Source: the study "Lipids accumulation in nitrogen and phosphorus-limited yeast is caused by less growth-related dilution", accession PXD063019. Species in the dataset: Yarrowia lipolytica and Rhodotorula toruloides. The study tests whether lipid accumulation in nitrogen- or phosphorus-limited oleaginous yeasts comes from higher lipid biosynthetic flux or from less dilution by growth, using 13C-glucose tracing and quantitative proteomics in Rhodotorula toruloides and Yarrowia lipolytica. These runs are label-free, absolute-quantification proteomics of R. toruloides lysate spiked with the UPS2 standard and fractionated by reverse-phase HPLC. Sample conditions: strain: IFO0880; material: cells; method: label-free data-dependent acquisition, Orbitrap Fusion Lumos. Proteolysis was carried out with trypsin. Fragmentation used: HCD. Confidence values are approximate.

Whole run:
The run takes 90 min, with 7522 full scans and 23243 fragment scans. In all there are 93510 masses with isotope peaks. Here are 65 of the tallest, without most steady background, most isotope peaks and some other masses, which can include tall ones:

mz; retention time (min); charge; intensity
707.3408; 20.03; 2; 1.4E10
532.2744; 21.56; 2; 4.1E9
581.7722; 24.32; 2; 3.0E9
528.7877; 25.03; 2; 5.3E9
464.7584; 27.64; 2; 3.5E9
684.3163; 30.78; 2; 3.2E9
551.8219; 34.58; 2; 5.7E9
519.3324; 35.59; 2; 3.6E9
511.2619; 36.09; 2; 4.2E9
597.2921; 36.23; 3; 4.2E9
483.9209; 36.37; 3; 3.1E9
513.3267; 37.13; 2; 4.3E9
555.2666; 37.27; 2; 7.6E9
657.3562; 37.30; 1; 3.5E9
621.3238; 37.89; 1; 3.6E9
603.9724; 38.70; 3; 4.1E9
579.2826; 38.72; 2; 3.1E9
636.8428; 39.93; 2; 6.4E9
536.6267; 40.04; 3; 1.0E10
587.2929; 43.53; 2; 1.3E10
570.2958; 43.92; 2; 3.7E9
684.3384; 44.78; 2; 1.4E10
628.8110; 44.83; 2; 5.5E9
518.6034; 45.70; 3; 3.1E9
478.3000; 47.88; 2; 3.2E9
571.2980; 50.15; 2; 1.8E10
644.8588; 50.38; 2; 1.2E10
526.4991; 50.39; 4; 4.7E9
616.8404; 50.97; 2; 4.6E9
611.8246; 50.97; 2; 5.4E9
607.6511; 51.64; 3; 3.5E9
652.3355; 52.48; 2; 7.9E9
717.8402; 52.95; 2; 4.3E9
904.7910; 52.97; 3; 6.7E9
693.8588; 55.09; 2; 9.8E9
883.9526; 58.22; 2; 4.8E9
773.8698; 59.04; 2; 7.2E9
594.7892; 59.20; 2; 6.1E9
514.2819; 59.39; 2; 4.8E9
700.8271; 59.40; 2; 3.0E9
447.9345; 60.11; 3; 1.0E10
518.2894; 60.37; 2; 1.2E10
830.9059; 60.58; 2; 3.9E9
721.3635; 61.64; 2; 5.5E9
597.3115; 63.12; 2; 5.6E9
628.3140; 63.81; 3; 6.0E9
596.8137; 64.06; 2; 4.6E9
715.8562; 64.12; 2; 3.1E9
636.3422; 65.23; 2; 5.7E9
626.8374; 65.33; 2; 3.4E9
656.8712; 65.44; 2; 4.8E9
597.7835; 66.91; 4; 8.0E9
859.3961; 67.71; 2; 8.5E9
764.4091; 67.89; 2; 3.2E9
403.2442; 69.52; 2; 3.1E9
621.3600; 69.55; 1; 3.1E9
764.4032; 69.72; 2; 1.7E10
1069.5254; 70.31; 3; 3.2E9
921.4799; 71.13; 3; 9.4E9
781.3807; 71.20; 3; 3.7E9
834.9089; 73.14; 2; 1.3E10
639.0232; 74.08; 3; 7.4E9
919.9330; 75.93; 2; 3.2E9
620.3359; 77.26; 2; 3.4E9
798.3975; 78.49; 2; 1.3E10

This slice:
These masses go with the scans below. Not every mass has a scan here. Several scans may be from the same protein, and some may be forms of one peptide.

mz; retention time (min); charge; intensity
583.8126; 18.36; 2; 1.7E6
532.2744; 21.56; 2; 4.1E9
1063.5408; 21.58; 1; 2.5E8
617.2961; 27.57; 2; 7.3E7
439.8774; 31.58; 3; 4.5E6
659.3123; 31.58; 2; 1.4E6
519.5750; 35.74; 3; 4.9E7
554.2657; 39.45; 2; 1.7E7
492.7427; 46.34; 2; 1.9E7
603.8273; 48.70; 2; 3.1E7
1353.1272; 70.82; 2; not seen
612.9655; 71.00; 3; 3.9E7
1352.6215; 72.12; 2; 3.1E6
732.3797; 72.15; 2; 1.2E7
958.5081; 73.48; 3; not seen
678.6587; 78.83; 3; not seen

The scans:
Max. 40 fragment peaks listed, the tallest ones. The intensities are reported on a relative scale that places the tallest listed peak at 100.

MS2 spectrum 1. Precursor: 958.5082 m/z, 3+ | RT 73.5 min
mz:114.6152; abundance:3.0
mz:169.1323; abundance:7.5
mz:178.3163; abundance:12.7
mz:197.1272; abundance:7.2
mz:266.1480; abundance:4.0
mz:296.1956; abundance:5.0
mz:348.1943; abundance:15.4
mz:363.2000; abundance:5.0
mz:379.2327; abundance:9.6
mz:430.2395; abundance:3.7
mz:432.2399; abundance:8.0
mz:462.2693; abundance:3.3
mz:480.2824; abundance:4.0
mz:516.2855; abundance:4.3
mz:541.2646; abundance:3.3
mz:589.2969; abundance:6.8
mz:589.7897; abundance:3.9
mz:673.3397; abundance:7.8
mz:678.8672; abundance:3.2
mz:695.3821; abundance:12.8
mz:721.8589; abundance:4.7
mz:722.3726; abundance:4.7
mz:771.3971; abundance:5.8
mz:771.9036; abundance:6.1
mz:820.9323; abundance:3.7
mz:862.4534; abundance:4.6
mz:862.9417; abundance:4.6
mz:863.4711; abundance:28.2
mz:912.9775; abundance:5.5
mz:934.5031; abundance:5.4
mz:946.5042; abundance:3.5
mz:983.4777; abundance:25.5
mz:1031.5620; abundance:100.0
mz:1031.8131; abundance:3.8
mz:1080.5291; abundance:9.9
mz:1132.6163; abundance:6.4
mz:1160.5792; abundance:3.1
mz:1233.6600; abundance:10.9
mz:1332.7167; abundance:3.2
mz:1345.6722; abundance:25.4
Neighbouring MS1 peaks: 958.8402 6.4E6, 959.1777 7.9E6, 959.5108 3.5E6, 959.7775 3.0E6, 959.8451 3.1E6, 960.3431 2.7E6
Peaks accounted for: 169.1323 = int(PV-CO), 197.1272 = int(PV), 266.1480 = int(PPA), 296.1956 = int(PVV), 348.1943 = y7^2+, 363.2000 = int(PPPA), 430.2395 = y4, 432.2399 = y9^2+, 462.2693 = int(PPAPV), 516.2855 = y11^2+, 589.2969 = b11^2+, 673.3397 = b13^2+, 695.3821 = y7, 721.8589 = b14^2+, 771.3971 = b15^2+, 771.9036 = b15^2+ isotope, 820.9323 = b16^2+, 862.4534 = b17-H2O^2+, 862.9417 = b17-NH3^2+, 863.4711 = y9, 912.9775 = b18-H2O^2+, 934.5031 = y10, 983.4777 = b9, 1031.5620 = y11, 1080.5291 = b10, 1132.6163 = y12, 1233.6600 = y13, 1332.7167 = y14, 1345.6722 = b13
Sequence: ANPLTFAHMPPPAPVVTTPAPAPPAPASR
Est. probability: 90%
Protein: BY PROTMAP: gi|647400084|emb|CDR45189.1| RHTO0S10e06480g1_1 [Rhodosporidium toruloides] (FGENESH: predicted gene_6.136, A0A0K3CEK7)

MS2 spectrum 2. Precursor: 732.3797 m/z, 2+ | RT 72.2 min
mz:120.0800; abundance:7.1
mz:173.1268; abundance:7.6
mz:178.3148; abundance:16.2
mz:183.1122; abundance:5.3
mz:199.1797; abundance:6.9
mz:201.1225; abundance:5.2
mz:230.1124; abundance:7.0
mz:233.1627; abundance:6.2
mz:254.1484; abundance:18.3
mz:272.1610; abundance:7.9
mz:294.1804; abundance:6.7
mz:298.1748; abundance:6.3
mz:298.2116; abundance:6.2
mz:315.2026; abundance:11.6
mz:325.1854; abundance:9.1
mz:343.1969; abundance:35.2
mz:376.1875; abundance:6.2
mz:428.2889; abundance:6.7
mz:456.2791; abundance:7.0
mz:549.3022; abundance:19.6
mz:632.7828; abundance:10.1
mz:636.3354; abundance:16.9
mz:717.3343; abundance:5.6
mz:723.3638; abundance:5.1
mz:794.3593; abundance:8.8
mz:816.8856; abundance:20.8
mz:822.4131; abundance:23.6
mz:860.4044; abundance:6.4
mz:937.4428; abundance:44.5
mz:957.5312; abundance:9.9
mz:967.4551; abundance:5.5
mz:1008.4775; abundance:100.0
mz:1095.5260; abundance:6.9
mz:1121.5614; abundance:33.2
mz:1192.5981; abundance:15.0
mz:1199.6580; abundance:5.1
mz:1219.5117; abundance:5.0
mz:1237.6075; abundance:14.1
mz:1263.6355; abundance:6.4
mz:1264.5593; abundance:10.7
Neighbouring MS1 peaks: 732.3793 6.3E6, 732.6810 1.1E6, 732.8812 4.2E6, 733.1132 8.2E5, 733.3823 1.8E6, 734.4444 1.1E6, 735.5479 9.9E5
Peaks accounted for: 120.0800 = imm. F, 173.1268 = a2, 183.1122 = b2-H2O, 201.1225 = b2, 230.1124 = int(SAA), 254.1484 = b3-H2O, 272.1610 = b3, 294.1804 = y2, 315.2026 = a4, 325.1854 = b4-H2O, 343.1969 = b4, 428.2889 = a5, 456.2791 = b5, 549.3022 = y5, 636.3354 = y6, 822.4131 = y7, 937.4428 = y8, 1008.4775 = y9, 1121.5614 = y10, 1192.5981 = y11, 1263.6355 = y12
Sequence: LSAAIADWSPSAFK
Est. probability: 99%
Protein: Sip1/TFIP11 interacting protein (FGENESH: predicted gene_1.662, A0A0K3CCD7)

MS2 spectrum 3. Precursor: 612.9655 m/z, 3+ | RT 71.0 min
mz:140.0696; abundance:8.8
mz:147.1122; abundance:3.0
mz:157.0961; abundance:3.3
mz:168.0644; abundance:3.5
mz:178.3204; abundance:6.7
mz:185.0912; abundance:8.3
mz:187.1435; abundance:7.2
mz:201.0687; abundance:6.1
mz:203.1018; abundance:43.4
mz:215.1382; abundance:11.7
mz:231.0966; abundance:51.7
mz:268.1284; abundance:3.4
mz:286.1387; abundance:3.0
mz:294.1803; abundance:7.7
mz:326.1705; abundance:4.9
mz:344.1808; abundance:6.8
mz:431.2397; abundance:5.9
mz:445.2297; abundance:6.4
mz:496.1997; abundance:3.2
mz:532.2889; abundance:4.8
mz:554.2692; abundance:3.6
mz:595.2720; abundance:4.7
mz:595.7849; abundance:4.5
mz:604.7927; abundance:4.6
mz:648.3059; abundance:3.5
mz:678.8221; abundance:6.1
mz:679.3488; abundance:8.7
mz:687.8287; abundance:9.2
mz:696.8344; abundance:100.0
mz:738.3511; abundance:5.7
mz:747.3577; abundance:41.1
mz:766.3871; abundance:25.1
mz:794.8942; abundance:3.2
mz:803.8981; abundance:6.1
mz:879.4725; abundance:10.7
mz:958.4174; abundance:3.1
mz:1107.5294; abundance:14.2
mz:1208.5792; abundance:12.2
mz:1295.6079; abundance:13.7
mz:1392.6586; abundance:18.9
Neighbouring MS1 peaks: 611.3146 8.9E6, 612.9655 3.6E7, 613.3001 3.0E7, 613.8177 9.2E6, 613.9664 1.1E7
Peaks accounted for: 147.1122 = y1, 157.0961 = int(PS-CO), 185.0912 = int(PS), 187.1435 = int(IT-CO), 203.1018 = a2, 215.1382 = int(IT), 231.0966 = b2, 268.1284 = int(TPS-H2O), 286.1387 = int(TPS), 294.1803 = y2, 326.1705 = b3-H2O, 344.1808 = b3, 431.2397 = y3, 445.2297 = b4, 532.2889 = y4, 554.2692 = y8^2+, 595.7849 = y9-H2O^2+, 604.7927 = y9^2+, 648.3059 = y10^2+, 679.3488 = y5, 687.8287 = y11-H2O^2+, 696.8344 = y11^2+, 738.3511 = y12-H2O^2+, 747.3577 = y12^2+, 766.3871 = y6, 794.8942 = y13-H2O^2+, 803.8981 = y13^2+, 879.4725 = y7, 958.4174 = b8, 1107.5294 = y8, 1208.5792 = y9, 1295.6079 = y10, 1392.6586 = y11
Sequence: TEITPSTC[Nethylmaleimide]LSFTHFK
Est. probability: 99%
Protein: Caffeine-induced death protein 2-domain containing protein (AAT19DRAFT_11760, A0A2S9ZWH2)

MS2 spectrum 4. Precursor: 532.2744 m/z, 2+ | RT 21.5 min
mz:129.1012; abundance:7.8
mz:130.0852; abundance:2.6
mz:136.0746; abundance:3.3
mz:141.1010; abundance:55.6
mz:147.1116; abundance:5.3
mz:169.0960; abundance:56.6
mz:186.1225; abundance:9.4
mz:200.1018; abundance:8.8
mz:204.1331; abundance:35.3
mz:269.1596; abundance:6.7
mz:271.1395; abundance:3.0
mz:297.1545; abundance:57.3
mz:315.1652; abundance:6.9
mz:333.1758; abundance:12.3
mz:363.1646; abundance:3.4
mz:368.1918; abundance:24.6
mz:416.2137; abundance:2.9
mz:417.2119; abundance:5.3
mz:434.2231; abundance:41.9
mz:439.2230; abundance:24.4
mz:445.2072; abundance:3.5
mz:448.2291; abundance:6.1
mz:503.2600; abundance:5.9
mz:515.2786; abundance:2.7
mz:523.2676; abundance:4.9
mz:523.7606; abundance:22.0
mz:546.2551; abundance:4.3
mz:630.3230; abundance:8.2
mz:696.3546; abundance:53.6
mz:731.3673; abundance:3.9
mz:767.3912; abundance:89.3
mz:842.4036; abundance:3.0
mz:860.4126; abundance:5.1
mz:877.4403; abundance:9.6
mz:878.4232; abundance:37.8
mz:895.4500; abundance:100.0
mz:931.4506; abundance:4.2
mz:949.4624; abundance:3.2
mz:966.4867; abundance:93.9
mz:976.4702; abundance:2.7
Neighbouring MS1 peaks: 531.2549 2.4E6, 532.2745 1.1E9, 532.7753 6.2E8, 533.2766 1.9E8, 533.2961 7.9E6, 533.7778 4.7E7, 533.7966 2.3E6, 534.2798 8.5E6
Peaks accounted for: 129.1012 = y1-H2O, 130.0852 = y1-NH3, 136.0746 = imm. Y, 141.1010 = a2, 147.1116 = y1, 169.0960 = b2, 186.1225 = y2-H2O, 200.1018 = int(AQ), 204.1331 = y2, 269.1596 = a3, 271.1395 = int(AQA), 297.1545 = b3, 315.1652 = y3-H2O, 333.1758 = y3, 363.1646 = int(QAY), 368.1918 = b4, 416.2137 = y4-H2O, 434.2231 = y4, 439.2230 = y8-H2O^2+, 448.2291 = y8^2+, 515.2786 = y5-H2O, 523.2676 = parent-H2O^2+, 523.7606 = parent-NH3^2+, 630.3230 = b6, 696.3546 = y6, 731.3673 = b7, 767.3912 = y7, 842.4036 = b8-H2O, 860.4126 = b8, 877.4403 = y8-H2O, 878.4232 = y8-NH3, 895.4500 = y8, 949.4624 = y9-NH3, 966.4867 = y9
Sequence: PAQAYVTEGK
Est. probability: 99%
Protein: Cytidine deaminase-like protein (FGENESH: predicted gene_2.450, A0A0K3CA69)

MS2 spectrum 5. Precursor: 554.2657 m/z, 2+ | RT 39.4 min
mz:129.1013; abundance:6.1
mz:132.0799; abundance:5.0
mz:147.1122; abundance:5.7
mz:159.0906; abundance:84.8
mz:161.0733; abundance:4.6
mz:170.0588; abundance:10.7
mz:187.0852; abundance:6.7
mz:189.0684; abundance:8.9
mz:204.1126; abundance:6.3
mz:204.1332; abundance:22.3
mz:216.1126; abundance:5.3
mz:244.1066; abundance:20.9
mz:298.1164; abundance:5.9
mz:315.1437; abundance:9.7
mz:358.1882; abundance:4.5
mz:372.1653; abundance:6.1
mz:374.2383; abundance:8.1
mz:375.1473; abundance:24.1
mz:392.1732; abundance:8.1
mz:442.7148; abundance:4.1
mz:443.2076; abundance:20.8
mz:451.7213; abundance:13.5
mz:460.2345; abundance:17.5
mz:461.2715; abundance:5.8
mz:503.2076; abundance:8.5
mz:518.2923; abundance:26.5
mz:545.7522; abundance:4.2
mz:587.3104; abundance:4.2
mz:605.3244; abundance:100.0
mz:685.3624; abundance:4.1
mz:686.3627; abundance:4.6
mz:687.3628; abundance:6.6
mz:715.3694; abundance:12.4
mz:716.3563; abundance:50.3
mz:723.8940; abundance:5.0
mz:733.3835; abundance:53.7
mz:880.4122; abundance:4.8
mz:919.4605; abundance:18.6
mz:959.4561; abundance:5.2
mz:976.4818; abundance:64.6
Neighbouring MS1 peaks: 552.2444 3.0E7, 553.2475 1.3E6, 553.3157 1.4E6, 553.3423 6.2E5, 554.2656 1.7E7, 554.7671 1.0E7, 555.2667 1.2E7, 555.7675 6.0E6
Peaks accounted for: 129.1013 = y1-H2O, 147.1122 = y1, 159.0906 = imm. W, 161.0733 = a2, 189.0684 = b2, 204.1332 = y2, 216.1126 = int(GW-CO), 244.1066 = int(GW), 315.1437 = int(WQ), 358.1882 = y8-H2O^2+, 372.1653 = int(GWQ), 374.2383 = y4, 375.1473 = b3, 451.7213 = y9-NH3^2+, 460.2345 = y9^2+, 461.2715 = y5, 503.2076 = b4, 518.2923 = y6, 545.7522 = parent-NH3^2+, 587.3104 = y7-H2O, 605.3244 = y7, 715.3694 = y8-H2O, 716.3563 = y8-NH3, 733.3835 = y8, 919.4605 = y9, 959.4561 = y10-NH3, 976.4818 = y10
Sequence: MGWQSGSGLGK
Est. probability: 99%
Protein: Sip1/TFIP11 interacting protein (FGENESH: predicted gene_1.662, A0A0K3CCD7)

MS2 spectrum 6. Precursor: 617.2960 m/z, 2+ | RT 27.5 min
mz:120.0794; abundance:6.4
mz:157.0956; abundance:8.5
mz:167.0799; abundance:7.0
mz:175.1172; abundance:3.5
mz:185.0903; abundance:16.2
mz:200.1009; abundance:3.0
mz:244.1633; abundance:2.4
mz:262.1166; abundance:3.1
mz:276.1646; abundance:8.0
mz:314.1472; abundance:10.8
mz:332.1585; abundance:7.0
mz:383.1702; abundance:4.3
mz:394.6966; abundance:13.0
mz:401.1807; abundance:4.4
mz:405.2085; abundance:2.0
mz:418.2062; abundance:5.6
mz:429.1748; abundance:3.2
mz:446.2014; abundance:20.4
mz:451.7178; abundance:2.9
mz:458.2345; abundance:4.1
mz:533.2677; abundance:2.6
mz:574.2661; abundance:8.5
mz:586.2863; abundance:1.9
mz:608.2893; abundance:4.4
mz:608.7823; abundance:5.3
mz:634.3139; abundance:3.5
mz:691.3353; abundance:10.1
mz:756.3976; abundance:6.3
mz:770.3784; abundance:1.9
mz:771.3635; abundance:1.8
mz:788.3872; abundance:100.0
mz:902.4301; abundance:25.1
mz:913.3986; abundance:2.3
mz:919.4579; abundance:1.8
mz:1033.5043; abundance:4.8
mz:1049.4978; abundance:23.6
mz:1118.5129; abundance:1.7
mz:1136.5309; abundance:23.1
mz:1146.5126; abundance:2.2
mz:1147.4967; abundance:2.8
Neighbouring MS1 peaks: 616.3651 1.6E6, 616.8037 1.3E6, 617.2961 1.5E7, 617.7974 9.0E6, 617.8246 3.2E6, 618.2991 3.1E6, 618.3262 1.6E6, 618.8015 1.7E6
Peaks accounted for: 120.0794 = imm. F, 157.0956 = a2, 167.0799 = b2-H2O, 175.1172 = y1, 185.0903 = b2, 262.1166 = int(FN), 276.1646 = y2, 314.1472 = b3-H2O, 332.1585 = b3, 394.6966 = y7^2+, 405.2085 = y3, 418.2062 = a4, 429.1748 = b4-NH3, 446.2014 = b4, 451.7178 = y8^2+, 533.2677 = y4, 608.2893 = parent-H2O^2+, 608.7823 = parent-NH3^2+, 634.3139 = y5, 691.3353 = y6, 770.3784 = y7-H2O, 771.3635 = y7-NH3, 788.3872 = y7, 902.4301 = y8, 1049.4978 = y9, 1118.5129 = y10-H2O, 1136.5309 = y10
Sequence: PSFNPGTQETR
Est. probability: 99%
Protein: Cytidine deaminase-like protein (FGENESH: predicted gene_2.450, A0A0K3CA69)

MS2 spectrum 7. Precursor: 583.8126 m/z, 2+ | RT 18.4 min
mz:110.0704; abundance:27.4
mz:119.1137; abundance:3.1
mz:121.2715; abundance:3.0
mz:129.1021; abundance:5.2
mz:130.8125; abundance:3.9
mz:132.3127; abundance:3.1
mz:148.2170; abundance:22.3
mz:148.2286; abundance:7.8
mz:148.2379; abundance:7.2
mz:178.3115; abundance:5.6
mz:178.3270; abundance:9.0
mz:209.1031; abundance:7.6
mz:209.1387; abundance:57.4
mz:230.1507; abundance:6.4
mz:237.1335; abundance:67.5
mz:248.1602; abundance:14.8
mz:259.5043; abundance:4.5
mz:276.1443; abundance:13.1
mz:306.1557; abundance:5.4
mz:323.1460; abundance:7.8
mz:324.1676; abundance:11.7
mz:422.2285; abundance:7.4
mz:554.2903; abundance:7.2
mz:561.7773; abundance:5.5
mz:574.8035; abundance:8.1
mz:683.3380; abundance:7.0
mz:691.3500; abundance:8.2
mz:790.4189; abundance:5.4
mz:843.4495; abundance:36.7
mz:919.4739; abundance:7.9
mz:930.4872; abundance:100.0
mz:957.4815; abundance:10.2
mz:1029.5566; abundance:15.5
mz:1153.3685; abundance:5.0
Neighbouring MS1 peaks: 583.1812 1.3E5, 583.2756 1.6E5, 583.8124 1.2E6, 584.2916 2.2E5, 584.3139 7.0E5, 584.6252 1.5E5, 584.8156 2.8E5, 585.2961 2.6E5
Peaks accounted for: 110.0704 = imm. H, 129.1021 = y1-H2O, 209.1387 = a2, 230.1507 = y2-H2O, 237.1335 = b2, 248.1602 = y2, 306.1557 = b3-H2O, 324.1676 = b3, 422.2285 = y9^2+, 574.8035 = parent-H2O^2+, 691.3500 = b8, 790.4189 = b9, 843.4495 = y9, 930.4872 = y10, 1029.5566 = y11
Sequence: HVSPAGAAVETK
Est. probability: 99%
Protein: Cytidine deaminase-like protein (FGENESH: predicted gene_2.450, A0A0K3CA69)

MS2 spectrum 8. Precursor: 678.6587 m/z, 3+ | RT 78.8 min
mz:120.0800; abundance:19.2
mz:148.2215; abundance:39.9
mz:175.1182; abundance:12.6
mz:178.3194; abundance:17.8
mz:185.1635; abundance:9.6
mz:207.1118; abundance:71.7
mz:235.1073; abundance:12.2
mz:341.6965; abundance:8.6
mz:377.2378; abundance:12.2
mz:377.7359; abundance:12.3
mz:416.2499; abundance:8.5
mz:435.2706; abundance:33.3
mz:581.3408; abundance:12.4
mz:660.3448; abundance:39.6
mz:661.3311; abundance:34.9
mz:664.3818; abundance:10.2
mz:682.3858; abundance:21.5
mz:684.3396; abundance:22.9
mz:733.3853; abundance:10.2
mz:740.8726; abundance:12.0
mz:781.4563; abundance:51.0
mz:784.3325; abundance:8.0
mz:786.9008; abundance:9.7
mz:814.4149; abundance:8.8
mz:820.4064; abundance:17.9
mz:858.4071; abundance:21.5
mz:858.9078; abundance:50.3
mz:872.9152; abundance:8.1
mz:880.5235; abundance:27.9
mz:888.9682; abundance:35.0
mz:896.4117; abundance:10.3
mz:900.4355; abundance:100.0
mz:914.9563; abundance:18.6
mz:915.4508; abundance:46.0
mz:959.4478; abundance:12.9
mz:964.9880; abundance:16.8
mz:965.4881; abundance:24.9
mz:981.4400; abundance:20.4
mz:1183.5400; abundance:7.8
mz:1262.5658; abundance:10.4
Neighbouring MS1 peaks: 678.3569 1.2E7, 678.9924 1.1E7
Peaks accounted for: 120.0800 = imm. F, 207.1118 = a2, 235.1073 = b2, 416.2499 = y4, 684.3396 = y12^2+, 740.8726 = y13^2+, 814.4149 = y14^2+, 858.4071 = y7, 900.4355 = y16^2+, 959.4478 = y8, 1183.5400 = y10
Sequence: SFGDFIALSHTC[Nethylmaleimide]DVPTAK
Est. probability: 90%
Protein: Cytidine deaminase-like protein (FGENESH: predicted gene_2.450, A0A0K3CA69)

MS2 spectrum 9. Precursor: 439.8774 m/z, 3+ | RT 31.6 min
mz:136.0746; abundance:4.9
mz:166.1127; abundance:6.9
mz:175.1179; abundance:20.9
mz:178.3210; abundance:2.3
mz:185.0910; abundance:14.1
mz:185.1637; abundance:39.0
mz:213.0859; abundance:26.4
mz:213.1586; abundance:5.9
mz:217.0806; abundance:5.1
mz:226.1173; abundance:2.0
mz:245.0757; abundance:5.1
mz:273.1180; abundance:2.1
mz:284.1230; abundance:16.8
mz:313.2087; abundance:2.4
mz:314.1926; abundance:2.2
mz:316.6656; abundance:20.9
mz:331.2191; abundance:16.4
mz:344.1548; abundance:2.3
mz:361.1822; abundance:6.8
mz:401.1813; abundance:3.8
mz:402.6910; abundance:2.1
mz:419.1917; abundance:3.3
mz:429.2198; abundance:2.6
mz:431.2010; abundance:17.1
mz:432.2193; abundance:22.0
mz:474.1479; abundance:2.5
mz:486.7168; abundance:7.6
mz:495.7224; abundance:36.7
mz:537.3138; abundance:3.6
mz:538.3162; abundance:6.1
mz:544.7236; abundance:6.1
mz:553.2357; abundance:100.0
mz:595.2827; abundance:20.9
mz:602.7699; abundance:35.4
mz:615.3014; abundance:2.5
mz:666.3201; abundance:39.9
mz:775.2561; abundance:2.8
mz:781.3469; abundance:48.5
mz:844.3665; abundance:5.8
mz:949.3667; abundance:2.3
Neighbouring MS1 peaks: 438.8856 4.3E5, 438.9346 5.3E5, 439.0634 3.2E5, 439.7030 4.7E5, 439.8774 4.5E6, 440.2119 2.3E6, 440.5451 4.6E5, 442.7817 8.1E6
Peaks accounted for: 166.1127 = y2^2+, 175.1179 = y1, 185.1637 = a2, 213.1586 = b2, 217.0806 = int(DE-CO), 245.0757 = int(DE), 313.2087 = y2-H2O, 314.1926 = y2-NH3, 316.6656 = y4^2+, 331.2191 = y2, 402.6910 = y6^2+, 429.2198 = y3-NH3, 431.2010 = y7^2+, 486.7168 = y8-H2O^2+, 495.7224 = y8^2+, 544.7236 = y9-NH3^2+, 553.2357 = y9^2+, 602.7699 = y10^2+, 615.3014 = y4-NH3, 844.3665 = y7-NH3
Sequence: LVDEGGDWDRR
Est. probability: 99%
Protein: 26S proteasome regulatory subunit N7 (Rt10032_c03g1629, A0A511KBA3)

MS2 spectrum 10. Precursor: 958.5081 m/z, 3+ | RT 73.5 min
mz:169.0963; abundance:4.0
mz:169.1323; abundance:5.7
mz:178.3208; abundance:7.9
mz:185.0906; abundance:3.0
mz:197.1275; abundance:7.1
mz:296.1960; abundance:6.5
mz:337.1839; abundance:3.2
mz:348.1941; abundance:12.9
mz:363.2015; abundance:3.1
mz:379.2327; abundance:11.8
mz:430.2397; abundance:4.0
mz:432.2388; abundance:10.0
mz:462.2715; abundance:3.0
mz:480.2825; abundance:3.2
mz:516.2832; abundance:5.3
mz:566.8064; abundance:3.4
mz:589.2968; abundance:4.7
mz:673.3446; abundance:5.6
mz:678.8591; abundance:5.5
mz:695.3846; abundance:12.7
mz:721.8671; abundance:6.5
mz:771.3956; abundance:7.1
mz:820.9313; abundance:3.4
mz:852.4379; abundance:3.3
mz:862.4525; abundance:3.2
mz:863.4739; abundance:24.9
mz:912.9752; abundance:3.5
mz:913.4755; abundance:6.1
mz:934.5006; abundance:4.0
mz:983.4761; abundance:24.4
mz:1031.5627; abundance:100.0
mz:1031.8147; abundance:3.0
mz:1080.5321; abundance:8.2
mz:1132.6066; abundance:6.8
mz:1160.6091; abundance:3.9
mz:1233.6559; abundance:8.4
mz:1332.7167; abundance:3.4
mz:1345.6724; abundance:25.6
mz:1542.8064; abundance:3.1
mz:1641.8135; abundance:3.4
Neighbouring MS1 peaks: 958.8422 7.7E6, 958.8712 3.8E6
Same precursor as scan 1 and at about the same time. The peaks in common include that scan's y9, y9^2+, y10, y11, y11^2+, y12, y13 and y14.
Peaks accounted for: 169.0963 = int(PA), 169.1323 = int(PV-CO), 197.1275 = int(PV), 296.1960 = int(PVV), 337.1839 = int(PAPA), 348.1941 = y7^2+, 363.2015 = int(PPPA), 430.2397 = y4, 432.2388 = y9^2+, 462.2715 = int(PPAPV), 516.2832 = y11^2+, 566.8064 = y12^2+, 589.2968 = b11^2+, 673.3446 = b13^2+, 695.3846 = y7, 721.8671 = b14^2+, 771.3956 = b15^2+, 820.9313 = b16^2+, 852.4379 = b8, 862.4525 = b17-H2O^2+, 863.4739 = y9, 912.9752 = b18-H2O^2+, 913.4755 = b18-NH3^2+, 934.5006 = y10, 983.4761 = b9, 1031.5627 = y11, 1080.5321 = b10, 1132.6066 = y12, 1233.6559 = y13, 1332.7167 = y14, 1345.6724 = b13
Sequence: ANPLTFAHMPPPAPVVTTPAPAPPAPASR
Est. probability: 99%
Protein: BY PROTMAP: gi|647400084|emb|CDR45189.1| RHTO0S10e06480g1_1 [Rhodosporidium toruloides] (FGENESH: predicted gene_6.136, A0A0K3CEK7)

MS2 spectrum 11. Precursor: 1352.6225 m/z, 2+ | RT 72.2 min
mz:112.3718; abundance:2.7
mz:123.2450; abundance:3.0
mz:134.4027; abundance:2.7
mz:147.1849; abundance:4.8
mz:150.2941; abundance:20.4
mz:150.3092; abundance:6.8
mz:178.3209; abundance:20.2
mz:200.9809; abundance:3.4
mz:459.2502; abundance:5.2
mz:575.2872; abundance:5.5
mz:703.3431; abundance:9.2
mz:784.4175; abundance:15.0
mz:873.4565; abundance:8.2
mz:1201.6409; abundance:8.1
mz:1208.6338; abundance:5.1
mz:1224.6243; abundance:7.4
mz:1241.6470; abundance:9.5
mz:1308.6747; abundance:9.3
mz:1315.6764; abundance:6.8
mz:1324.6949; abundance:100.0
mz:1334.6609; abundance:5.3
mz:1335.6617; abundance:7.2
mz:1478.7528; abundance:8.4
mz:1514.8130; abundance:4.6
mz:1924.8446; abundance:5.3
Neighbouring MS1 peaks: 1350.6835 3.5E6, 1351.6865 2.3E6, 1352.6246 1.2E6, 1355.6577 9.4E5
Peaks accounted for: 575.2872 = y5, 703.3431 = y7, 873.4565 = y9, 1201.6409 = y13, 1315.6764 = y14, 1478.7528 = y15
Sequence: YTQSNSVC[Nethylmaleimide]FAYNGGTIGLGAGQQSR
Est. probability: 90%
Protein: Cytidine deaminase-like protein (FGENESH: predicted gene_2.450, A0A0K3CA69)

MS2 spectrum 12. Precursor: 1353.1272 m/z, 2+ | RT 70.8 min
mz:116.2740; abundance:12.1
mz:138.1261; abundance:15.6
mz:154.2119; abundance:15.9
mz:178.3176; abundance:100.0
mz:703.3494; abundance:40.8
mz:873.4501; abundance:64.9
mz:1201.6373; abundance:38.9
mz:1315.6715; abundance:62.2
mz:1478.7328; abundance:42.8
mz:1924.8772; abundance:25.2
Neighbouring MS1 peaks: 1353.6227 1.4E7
Peaks accounted for: 703.3494 = y7, 873.4501 = y9, 1201.6373 = y13, 1315.6715 = y14, 1478.7328 = y15, 1924.8772 = y18
Sequence: YTQSNSVC[Nethylmaleimide]FAYNGGTIGLGAGQQSR via the M+1 peak
Est. probability: 90%
Protein: Cytidine deaminase-like protein (FGENESH: predicted gene_2.450, A0A0K3CA69)

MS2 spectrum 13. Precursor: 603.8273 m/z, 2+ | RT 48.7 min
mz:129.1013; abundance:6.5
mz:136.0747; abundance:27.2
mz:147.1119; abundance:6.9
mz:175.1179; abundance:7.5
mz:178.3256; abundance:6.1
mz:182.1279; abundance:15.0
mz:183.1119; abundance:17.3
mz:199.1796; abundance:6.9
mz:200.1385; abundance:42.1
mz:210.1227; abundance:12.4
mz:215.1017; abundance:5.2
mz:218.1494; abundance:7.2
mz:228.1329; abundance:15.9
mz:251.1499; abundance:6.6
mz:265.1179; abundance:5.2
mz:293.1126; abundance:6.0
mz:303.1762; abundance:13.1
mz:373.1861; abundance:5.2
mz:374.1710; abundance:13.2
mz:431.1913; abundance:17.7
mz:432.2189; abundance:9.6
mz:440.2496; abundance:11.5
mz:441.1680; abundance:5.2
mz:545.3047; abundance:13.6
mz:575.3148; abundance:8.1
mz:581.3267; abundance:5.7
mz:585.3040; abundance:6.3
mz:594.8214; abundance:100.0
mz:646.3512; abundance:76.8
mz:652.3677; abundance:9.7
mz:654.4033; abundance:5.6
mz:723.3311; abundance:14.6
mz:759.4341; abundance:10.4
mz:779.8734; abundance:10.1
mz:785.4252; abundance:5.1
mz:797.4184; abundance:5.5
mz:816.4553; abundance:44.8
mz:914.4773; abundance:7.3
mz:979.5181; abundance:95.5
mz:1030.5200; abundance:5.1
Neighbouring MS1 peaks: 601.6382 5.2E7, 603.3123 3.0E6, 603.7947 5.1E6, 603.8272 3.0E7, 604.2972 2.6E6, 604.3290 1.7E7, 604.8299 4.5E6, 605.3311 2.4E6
Peaks accounted for: 136.0747 = imm. Y, 175.1179 = y1, 200.1385 = a2, 210.1227 = b2-H2O, 228.1329 = b2, 303.1762 = y2, 373.1861 = b3-H2O, 374.1710 = b3-NH3, 431.1913 = b4-NH3, 432.2189 = y3, 545.3047 = y4, 594.8214 = parent-H2O^2+, 646.3512 = y5, 759.4341 = y6, 816.4553 = y7, 979.5181 = y8
Sequence: QVYGITLEQR
Est. probability: 99%
Protein: Cytidine deaminase-like protein (FGENESH: predicted gene_2.450, A0A0K3CA69)

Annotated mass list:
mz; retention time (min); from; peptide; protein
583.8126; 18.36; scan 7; HVSPAGAAVETK; Cytidine deaminase-like protein (A0A0K3CA69)
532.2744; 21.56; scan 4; PAQAYVTEGK; Cytidine deaminase-like protein (A0A0K3CA69)
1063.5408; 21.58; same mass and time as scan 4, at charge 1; PAQAYVTEGK; Cytidine deaminase-like protein (A0A0K3CA69)
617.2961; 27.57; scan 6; PSFNPGTQETR; Cytidine deaminase-like protein (A0A0K3CA69)
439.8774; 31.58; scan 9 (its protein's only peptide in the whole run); LVDEGGDWDRR; 26S proteasome regulatory subunit N7 (A0A511KBA3) (rests on one peptide)
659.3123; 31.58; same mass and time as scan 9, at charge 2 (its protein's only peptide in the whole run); LVDEGGDWDRR; 26S proteasome regulatory subunit N7 (A0A511KBA3) (rests on one peptide)
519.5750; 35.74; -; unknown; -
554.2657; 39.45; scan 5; MGWQSGSGLGK; Sip1/TFIP11 interacting protein (A0A0K3CCD7)
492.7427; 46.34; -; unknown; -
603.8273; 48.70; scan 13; QVYGITLEQR; Cytidine deaminase-like protein (A0A0K3CA69)
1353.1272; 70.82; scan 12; YTQSNSVC[Nethylmaleimide]FAYNGGTIGLGAGQQSR via the M+1 peak; Cytidine deaminase-like protein (A0A0K3CA69)
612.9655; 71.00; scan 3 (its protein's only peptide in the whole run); TEITPSTC[Nethylmaleimide]LSFTHFK; Caffeine-induced death protein 2-domain containing protein (A0A2S9ZWH2) (rests on one peptide)
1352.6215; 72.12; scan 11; YTQSNSVC[Nethylmaleimide]FAYNGGTIGLGAGQQSR; Cytidine deaminase-like protein (A0A0K3CA69)
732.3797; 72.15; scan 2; LSAAIADWSPSAFK; Sip1/TFIP11 interacting protein (A0A0K3CCD7)
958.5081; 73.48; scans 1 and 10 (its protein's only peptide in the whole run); ANPLTFAHMPPPAPVVTTPAPAPPAPASR; BY PROTMAP: gi|647400084|emb|CDR45189.1| RHTO0S10e06480g1_1 [Rhodosporidium toruloides] (A0A0K3CEK7) (rests on one peptide)
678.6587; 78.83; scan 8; SFGDFIALSHTC[Nethylmaleimide]DVPTAK; Cytidine deaminase-like protein (A0A0K3CA69)

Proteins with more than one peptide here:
- Scans 2 and 5: 2 peptides of Sip1/TFIP11 interacting protein (FGENESH: predicted gene_1.662, A0A0K3CCD7). These scans cover residues 400-410 and 801-814 of its 1124 residues.
- Scans 4, 6, 7, 8, 11, 12 and 13: 6 peptides of Cytidine deaminase-like protein (FGENESH: predicted gene_2.450, A0A0K3CA69). These scans cover residues 235-244, 288-299, 334-351, 389-409 and 447-471 of its 619 residues.